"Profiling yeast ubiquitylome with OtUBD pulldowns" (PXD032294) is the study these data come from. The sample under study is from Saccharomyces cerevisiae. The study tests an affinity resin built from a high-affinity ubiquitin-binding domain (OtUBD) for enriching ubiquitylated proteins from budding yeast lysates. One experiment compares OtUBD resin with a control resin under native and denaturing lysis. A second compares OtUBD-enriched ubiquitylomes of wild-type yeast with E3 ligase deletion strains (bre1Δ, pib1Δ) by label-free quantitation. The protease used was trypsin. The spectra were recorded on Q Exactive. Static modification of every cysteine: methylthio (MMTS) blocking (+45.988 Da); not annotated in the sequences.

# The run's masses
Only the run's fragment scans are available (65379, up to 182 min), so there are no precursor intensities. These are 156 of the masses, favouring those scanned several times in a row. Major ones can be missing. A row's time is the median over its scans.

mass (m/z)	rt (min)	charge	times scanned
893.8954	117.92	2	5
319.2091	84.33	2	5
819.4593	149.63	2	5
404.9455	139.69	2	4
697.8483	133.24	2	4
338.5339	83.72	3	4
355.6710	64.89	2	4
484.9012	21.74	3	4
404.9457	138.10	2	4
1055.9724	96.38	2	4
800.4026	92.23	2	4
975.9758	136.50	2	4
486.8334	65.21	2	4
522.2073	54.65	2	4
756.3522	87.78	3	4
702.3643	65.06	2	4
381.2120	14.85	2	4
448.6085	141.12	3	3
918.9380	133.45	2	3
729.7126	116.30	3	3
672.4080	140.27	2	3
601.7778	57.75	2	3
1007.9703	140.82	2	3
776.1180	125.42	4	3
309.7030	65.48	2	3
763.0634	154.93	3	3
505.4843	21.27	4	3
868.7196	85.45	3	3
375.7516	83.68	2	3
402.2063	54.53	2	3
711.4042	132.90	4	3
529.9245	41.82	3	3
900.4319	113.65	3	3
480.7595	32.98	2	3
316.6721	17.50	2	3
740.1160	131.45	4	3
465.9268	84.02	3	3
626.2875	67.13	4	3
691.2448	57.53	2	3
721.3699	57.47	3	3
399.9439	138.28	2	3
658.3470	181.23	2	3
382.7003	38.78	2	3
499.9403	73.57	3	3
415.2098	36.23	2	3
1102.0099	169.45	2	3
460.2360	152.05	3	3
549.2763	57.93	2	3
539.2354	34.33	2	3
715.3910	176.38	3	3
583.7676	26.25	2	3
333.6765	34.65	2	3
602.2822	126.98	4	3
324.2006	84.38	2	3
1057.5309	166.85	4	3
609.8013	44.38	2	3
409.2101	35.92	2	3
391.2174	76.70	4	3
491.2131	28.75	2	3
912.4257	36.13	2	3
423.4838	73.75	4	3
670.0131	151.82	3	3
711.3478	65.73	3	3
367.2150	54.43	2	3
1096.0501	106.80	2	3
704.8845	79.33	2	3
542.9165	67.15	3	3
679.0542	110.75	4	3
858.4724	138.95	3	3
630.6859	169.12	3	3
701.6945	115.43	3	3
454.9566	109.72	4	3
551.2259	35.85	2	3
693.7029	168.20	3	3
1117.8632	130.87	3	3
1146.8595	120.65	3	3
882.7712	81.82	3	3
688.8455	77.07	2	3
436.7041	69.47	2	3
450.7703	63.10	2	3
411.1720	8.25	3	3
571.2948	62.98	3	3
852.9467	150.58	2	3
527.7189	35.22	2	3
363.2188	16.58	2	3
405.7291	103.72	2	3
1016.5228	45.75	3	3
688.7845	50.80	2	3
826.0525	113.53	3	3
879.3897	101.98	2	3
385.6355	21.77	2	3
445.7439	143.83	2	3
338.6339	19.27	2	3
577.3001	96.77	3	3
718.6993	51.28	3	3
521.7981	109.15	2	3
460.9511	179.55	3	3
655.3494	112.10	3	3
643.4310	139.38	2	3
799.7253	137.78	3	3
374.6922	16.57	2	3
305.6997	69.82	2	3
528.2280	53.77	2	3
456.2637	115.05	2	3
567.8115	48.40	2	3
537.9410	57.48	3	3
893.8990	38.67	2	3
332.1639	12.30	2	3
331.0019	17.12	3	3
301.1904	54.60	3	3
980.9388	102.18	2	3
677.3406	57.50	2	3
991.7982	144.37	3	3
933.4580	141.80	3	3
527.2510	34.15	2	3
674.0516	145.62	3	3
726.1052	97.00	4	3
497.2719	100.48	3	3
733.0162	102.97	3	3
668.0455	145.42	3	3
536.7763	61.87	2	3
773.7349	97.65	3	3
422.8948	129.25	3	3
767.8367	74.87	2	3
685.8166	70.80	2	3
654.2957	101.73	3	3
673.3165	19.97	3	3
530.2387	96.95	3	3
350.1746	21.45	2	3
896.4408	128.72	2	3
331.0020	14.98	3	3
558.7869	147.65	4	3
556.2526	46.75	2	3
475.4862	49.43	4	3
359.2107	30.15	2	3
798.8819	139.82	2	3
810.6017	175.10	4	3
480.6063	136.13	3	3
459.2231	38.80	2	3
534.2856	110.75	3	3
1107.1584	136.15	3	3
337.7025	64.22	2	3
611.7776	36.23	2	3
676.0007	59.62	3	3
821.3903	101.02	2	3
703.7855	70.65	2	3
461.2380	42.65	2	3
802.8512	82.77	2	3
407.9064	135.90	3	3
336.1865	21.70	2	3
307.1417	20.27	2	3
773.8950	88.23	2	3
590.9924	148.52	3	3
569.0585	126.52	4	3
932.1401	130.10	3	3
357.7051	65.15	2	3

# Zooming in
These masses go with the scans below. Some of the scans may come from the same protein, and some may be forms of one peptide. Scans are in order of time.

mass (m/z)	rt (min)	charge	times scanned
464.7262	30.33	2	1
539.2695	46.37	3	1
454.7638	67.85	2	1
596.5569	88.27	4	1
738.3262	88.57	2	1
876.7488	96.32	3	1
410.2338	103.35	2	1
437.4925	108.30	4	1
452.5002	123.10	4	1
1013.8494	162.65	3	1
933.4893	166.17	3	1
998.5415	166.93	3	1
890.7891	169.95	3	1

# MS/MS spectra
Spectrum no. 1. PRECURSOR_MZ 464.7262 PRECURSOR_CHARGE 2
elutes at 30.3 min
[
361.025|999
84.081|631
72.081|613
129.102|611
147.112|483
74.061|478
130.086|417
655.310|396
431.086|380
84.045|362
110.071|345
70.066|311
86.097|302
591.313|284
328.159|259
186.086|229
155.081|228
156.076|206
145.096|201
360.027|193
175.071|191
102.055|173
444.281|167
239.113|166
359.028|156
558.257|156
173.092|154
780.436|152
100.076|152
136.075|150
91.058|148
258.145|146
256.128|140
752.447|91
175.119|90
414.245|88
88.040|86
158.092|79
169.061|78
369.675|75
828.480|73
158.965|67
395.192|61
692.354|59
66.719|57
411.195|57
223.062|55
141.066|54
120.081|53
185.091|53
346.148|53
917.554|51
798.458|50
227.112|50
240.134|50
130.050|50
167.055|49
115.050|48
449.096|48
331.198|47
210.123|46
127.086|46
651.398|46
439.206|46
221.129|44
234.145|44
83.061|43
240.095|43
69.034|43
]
Plausible peptides:
#1 ATTPYM(ox)TK [near certain, 99%]
From: DNA-directed RNA polymerases I, II, and III subunit RPABC2 (RPO26, P20435)
Fragment annotation: [(147.11, "y1"), (395.19, "y3"), (558.26, "y4"), (655.31, "y5"), (328.16, "y5^2"), (173.09, "b2"), (129.10, "y1-H2O"), (130.09, "y1-NH3"), (331.20, "y3-CH4SO"), (591.31, "y5-CH4SO"), (369.68, "y6-H2O^2"), (155.08, "b2-H2O"), (256.13, "b3-H2O"), (145.10, "a2"), (70.07, "P immonium"), (74.06, "T immonium"), (84.08, "K-NH3 immonium"), (136.08, "Y immonium")]

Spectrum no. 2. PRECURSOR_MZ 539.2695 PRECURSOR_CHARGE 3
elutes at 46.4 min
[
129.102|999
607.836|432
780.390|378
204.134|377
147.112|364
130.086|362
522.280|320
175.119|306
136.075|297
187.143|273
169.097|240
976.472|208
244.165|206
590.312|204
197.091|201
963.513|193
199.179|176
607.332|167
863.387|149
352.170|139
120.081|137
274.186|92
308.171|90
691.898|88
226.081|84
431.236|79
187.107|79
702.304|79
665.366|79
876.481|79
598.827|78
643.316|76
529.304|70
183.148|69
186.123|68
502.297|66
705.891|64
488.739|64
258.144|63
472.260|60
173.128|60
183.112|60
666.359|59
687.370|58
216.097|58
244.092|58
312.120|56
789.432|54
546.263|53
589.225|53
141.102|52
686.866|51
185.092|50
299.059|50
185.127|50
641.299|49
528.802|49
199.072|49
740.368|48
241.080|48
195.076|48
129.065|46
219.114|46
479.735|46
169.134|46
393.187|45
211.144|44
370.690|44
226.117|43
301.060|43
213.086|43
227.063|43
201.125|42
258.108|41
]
Plausible peptides: not identified

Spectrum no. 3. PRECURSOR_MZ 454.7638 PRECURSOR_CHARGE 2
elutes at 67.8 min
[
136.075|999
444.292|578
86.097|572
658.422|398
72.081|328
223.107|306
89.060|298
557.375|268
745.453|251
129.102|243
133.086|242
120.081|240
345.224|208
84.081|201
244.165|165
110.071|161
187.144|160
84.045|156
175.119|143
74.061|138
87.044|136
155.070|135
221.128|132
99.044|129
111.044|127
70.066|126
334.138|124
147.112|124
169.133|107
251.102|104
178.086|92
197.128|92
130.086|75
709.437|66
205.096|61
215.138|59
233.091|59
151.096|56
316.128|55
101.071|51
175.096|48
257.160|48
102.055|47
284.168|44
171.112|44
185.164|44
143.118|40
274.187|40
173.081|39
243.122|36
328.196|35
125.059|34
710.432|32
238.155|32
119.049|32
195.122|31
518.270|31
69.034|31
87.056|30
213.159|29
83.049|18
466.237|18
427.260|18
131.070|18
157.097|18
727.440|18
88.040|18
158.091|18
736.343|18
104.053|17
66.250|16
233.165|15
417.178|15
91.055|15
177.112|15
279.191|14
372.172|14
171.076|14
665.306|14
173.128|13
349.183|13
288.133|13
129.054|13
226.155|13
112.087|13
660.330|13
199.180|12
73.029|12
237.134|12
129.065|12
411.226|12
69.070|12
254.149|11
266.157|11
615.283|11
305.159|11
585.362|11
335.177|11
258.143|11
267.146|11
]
Plausible peptides:
#1 YSTIVAVR [near certain, 99%]
From: Lysophospholipase NTE1 (NTE1, Q04958)
Fragment annotation: [(175.12, "y1"), (274.19, "y2"), (345.22, "y3"), (444.29, "y4"), (557.38, "y5"), (279.19, "y5^2"), (658.42, "y6"), (745.45, "y7"), (251.10, "b2"), (158.09, "y1-NH3"), (257.16, "y2-NH3"), (328.20, "y3-NH3"), (727.44, "y7-H2O"), (233.09, "b2-H2O"), (334.14, "b3-H2O"), (223.11, "a2"), (143.12, "VA-CO internal"), (171.11, "VA internal"), (185.16, "IV-CO internal"), (187.14, "TI-CO internal"), (197.13, "TI-H2O internal"), (213.16, "IV internal"), (215.14, "TI internal"), (72.08, "V immonium"), (74.06, "T immonium"), (86.10, "L/I immonium"), (112.09, "R-NH3 immonium"), (136.08, "Y immonium")]

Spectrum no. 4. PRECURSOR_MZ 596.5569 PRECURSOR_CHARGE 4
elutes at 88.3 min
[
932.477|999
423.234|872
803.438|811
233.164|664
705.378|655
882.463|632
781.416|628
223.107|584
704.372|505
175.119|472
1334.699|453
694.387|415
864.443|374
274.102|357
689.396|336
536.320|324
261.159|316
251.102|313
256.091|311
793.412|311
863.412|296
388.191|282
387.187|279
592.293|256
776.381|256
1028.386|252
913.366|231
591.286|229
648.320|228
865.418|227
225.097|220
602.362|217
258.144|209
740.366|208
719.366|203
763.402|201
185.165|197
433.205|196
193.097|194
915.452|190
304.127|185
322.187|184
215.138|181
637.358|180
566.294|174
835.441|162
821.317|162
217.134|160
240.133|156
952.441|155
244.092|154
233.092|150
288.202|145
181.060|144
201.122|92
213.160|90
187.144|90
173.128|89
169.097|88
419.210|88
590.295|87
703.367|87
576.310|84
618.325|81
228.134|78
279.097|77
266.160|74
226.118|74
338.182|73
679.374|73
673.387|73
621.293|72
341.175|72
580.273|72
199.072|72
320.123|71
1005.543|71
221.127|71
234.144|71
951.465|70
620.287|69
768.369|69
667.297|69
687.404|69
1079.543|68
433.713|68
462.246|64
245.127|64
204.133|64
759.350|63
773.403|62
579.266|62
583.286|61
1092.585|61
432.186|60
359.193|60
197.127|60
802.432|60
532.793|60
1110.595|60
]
Plausible peptides:
#1 ASYSSSLSHKPQNITSGTITFR picked at isotope +1 [very likely, 90%]
From: Lysophospholipase NTE1 (NTE1, Q04958)
Fragment annotation: [(175.12, "y1"), (322.19, "y2"), (423.23, "y3"), (536.32, "y4"), (637.36, "y5"), (694.39, "y6"), (781.42, "y7"), (882.46, "y8"), (1334.70, "y12"), (763.40, "y7-H2O"), (864.44, "y8-H2O"), (1092.59, "y10-NH3"), (835.44, "y15-NH3^2"), (304.13, "b3-H2O"), (915.45, "b18-NH3^2"), (338.18, "LSH internal"), (359.19, "ITSG internal")]

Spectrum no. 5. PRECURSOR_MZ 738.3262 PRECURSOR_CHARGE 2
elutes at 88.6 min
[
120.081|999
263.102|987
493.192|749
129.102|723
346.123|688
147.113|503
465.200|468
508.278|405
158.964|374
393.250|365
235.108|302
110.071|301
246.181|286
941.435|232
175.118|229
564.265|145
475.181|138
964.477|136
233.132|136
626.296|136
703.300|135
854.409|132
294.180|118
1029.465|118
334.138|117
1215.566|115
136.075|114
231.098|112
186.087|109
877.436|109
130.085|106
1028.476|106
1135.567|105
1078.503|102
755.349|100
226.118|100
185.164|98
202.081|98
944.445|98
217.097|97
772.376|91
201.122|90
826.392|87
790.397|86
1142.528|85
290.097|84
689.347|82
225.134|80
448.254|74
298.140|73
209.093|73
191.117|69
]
Plausible peptides:
#1 FDANSSDINM(ox)AFK [near certain, 99%]
From: Importin beta SMX1 (SXM1, Q04175)
Fragment annotation: [(147.11, "y1"), (294.18, "y2"), (626.30, "y5"), (854.41, "y7"), (941.44, "y8"), (1028.48, "y9"), (1142.53, "y10"), (263.10, "b2"), (334.14, "b3"), (129.10, "y1-H2O"), (130.09, "y1-NH3"), (448.25, "y4-CH4SO"), (877.44, "y8-CH4SO"), (964.48, "y9-CH4SO"), (235.11, "a2"), (290.10, "SSD internal"), (120.08, "F immonium")]

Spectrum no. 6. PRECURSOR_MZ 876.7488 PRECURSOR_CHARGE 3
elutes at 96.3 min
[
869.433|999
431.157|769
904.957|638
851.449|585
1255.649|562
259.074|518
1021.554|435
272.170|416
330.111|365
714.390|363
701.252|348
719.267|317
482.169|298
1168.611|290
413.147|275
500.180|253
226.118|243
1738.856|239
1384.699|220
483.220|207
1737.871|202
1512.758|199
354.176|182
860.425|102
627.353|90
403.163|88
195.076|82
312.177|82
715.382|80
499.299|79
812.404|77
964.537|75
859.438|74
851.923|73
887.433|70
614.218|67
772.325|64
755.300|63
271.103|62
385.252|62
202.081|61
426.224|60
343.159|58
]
Plausible peptides: unknown

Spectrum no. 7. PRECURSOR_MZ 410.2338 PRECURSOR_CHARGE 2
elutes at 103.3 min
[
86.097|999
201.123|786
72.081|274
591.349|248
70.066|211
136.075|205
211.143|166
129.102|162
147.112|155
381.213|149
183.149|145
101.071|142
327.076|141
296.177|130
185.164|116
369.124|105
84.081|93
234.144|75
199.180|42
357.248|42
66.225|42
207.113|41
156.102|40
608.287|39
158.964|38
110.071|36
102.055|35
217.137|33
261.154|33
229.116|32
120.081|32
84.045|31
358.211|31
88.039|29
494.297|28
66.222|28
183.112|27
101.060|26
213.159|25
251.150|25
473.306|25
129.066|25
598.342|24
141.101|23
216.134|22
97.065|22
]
Plausible peptides:
#1 DIPLFSK [near certain, 98%]
From: Importin beta SMX1 (SXM1, Q04175)
Fragment annotation: [(147.11, "y1"), (234.14, "y2"), (381.21, "y3"), (494.30, "y4"), (591.35, "y5"), (296.18, "y5^2"), (229.12, "b2"), (129.10, "y1-H2O"), (216.13, "y2-H2O"), (88.04, "a1"), (201.12, "a2"), (183.15, "IP-CO internal"), (211.14, "IP internal"), (358.21, "PLF internal"), (70.07, "P immonium"), (84.08, "K-NH3 immonium"), (86.10, "L/I immonium"), (120.08, "F immonium")]

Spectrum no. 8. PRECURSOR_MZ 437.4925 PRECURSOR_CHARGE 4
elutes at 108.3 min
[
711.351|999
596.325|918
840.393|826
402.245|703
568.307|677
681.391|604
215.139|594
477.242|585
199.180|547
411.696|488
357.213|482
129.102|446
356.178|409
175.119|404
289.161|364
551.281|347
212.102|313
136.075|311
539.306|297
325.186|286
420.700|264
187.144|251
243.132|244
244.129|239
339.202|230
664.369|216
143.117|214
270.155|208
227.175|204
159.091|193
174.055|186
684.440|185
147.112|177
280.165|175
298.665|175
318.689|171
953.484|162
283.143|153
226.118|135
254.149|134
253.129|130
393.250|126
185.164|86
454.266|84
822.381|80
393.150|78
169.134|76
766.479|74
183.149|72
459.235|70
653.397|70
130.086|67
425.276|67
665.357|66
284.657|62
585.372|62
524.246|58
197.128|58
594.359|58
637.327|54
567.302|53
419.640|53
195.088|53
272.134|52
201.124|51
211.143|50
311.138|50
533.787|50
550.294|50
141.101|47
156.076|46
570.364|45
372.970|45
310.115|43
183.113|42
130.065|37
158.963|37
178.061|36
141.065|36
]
Plausible peptides:
#1 DKIPNLLLEDGHLNR [near certain, 99%]
From: Dephospho-CoA kinase CAB5 (CAB5, Q03941)
Fragment annotation: [(175.12, "y1"), (289.16, "y2"), (402.25, "y3"), (539.31, "y4"), (270.16, "y4^2"), (596.33, "y5"), (298.67, "y5^2"), (711.35, "y6"), (356.18, "y6^2"), (840.39, "y7"), (420.70, "y7^2"), (953.48, "y8"), (477.24, "y8^2"), (533.79, "y9^2"), (244.13, "b2"), (357.21, "b3"), (454.27, "b4"), (568.31, "b5"), (284.66, "b5^2"), (681.39, "b6"), (272.13, "y2-NH3"), (822.38, "y7-H2O"), (411.70, "y7-H2O^2"), (226.12, "b2-H2O"), (339.20, "b3-H2O"), (550.29, "b5-H2O"), (551.28, "b5-NH3"), (664.37, "b6-NH3"), (653.40, "a6"), (183.15, "IP-CO internal"), (195.09, "GH internal"), (199.18, "LL-CO internal"), (211.14, "IP internal"), (212.10, "PN internal"), (215.14, "LE-CO internal"), (227.18, "LL internal"), (243.13, "LE internal"), (310.12, "DGH internal"), (325.19, "IPN internal")]

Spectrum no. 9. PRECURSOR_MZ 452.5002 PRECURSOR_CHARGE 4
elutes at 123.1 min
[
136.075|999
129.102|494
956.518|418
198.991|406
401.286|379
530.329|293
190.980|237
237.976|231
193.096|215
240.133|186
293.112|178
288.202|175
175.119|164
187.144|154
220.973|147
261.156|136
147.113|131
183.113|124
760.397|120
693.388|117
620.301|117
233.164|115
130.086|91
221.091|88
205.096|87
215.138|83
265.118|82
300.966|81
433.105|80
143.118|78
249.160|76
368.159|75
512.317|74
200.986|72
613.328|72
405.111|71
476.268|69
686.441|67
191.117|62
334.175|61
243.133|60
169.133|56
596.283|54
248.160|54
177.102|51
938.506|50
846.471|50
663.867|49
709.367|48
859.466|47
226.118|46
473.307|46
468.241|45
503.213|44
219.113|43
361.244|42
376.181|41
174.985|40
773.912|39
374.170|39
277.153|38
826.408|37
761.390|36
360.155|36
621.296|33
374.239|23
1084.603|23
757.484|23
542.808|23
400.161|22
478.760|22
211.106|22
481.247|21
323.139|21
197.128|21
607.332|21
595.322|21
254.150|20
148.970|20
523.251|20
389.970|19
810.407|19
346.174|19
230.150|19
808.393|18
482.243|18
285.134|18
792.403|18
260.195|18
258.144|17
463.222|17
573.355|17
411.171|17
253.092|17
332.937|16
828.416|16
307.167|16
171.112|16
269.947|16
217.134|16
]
Plausible peptides:
#1 IFGYLEKPVFHDLTK [near certain, 99%]
From: Lysophospholipase NTE1 (NTE1, Q04958)
Fragment annotation: [(147.11, "y1"), (248.16, "y2"), (361.24, "y3"), (476.27, "y4"), (613.33, "y5"), (307.17, "y5^2"), (760.40, "y6"), (859.47, "y7"), (956.52, "y8"), (478.76, "y8^2"), (1084.60, "y9"), (542.81, "y9^2"), (607.33, "y10^2"), (663.87, "y11^2"), (773.91, "y13^2"), (261.16, "b2"), (481.25, "b4"), (129.10, "y1-H2O"), (130.09, "y1-NH3"), (230.15, "y2-H2O"), (595.32, "y5-H2O"), (938.51, "y8-H2O"), (233.16, "a2"), (334.18, "GYL internal"), (368.16, "FGY internal"), (400.16, "FHD internal"), (596.28, "PVFHD internal"), (709.37, "PVFHDL internal"), (136.08, "Y immonium")]

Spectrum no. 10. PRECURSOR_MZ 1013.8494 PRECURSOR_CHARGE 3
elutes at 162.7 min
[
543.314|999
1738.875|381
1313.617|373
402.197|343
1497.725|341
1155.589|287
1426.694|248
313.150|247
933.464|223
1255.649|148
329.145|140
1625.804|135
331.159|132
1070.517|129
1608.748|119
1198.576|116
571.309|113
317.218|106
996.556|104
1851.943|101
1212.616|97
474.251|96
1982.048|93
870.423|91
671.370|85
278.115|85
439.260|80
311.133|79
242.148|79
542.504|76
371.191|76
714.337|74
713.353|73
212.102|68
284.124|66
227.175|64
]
Plausible peptides:
#1 TTQAESLSLEQIIQAIDQHDFQPEGIK [near certain, 99%]
From: Deoxycytidylate deaminase (DCD1, P06773)
Fragment annotation: [(317.22, "y3"), (543.31, "y5"), (671.37, "y6"), (933.46, "y8"), (1070.52, "y9"), (1198.58, "y10"), (1313.62, "y11"), (1426.69, "y12"), (1497.73, "y13"), (1625.80, "y14"), (1738.88, "y15"), (1851.94, "y16"), (331.16, "b3"), (402.20, "b4"), (1608.75, "y14-NH3"), (313.15, "b3-H2O"), (713.35, "b7-H2O"), (714.34, "b7-NH3"), (227.18, "II internal"), (242.15, "QI internal"), (284.12, "PEG internal"), (311.13, "QAE-H2O internal"), (329.15, "QAE internal"), (371.19, "LEQ internal")]

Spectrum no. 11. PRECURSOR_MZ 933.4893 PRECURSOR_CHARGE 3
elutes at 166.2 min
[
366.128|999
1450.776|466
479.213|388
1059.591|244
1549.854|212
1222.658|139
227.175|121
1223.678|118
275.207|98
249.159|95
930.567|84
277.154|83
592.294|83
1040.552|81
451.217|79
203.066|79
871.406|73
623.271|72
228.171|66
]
Plausible peptides:
#1 SDYILQNNSTLVDLYEQIESVVKK [very likely, 90%]
From: Dephospho-CoA kinase CAB5 (CAB5, Q03941)
Fragment annotation: [(275.21, "y2"), (930.57, "y8"), (1059.59, "y9"), (1222.66, "y10"), (1450.78, "y12"), (1549.85, "y13"), (203.07, "b2"), (366.13, "b3"), (479.21, "b4"), (592.29, "b5"), (451.22, "a4"), (227.18, "IL internal"), (228.17, "VK internal"), (249.16, "YI-CO internal"), (277.15, "YI internal")]

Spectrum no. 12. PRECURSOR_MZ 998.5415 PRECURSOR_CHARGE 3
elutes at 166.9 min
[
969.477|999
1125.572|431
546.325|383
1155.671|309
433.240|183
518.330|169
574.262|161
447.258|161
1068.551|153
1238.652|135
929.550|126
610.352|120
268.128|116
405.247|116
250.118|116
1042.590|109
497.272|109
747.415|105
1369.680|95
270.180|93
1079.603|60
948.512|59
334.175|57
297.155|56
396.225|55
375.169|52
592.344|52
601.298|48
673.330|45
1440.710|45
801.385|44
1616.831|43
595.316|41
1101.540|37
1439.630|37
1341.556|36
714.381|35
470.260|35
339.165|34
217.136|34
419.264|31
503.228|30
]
Plausible peptides: unknown

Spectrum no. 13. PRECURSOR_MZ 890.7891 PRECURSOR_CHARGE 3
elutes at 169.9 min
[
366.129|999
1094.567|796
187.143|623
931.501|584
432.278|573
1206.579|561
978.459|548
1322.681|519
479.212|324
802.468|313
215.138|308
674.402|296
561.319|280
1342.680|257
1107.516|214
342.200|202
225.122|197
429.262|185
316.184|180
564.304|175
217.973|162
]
Against scan 11, the neutral mass is about 128.10 Da lighter. Recurring here: that scan's b3 and b4. Shifted by that mass: scan 11's y8 to 802.47 (y7 here), y9 to 931.50 (y8 here), y10 to 1094.57 (y9 here), y12 to 1322.68 (y11 here).
Plausible peptides:
#1 SDYILQNNSTLVDLYEQIESVVK [very likely, 90%]
From: Dephospho-CoA kinase CAB5 (CAB5, Q03941)
Fragment annotation: [(432.28, "y4"), (561.32, "y5"), (674.40, "y6"), (802.47, "y7"), (931.50, "y8"), (1094.57, "y9"), (1322.68, "y11"), (366.13, "b3"), (479.21, "b4"), (187.14, "TL-CO internal"), (215.14, "TL internal")]

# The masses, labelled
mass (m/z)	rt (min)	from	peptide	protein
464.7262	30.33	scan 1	ATTPYM(ox)TK	RPO26
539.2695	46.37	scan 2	unknown	-
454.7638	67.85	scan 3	YSTIVAVR	NTE1
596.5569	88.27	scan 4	ASYSSSLSHKPQNITSGTITFR picked at isotope +1	NTE1
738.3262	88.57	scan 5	FDANSSDINM(ox)AFK	SXM1
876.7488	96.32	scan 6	unknown	-
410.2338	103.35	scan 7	DIPLFSK	SXM1
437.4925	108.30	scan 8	DKIPNLLLEDGHLNR	CAB5
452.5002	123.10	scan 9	IFGYLEKPVFHDLTK	NTE1
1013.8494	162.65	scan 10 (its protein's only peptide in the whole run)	TTQAESLSLEQIIQAIDQHDFQPEGIK	DCD1 (rests on one peptide)
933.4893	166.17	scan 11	SDYILQNNSTLVDLYEQIESVVKK	CAB5
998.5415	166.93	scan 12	unknown	-
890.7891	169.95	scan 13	SDYILQNNSTLVDLYEQIESVVK	CAB5

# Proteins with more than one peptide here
- Scans 3, 4 and 9: 3 peptides of Lysophospholipase NTE1 (NTE1, Q04958). These scans cover residues 209-223, 1034-1041 and 1105-1126 of its 1679 residues.
- Scans 5 and 7: 2 peptides of Importin beta SMX1 (SXM1, Q04175). These scans cover residues 416-428 and 750-756 of its 944 residues.
- Scans 8, 11 and 13: 3 peptides of Dephospho-CoA kinase CAB5 (CAB5, Q03941). These scans cover residues 56-70 and 176-199 of its 241 residues.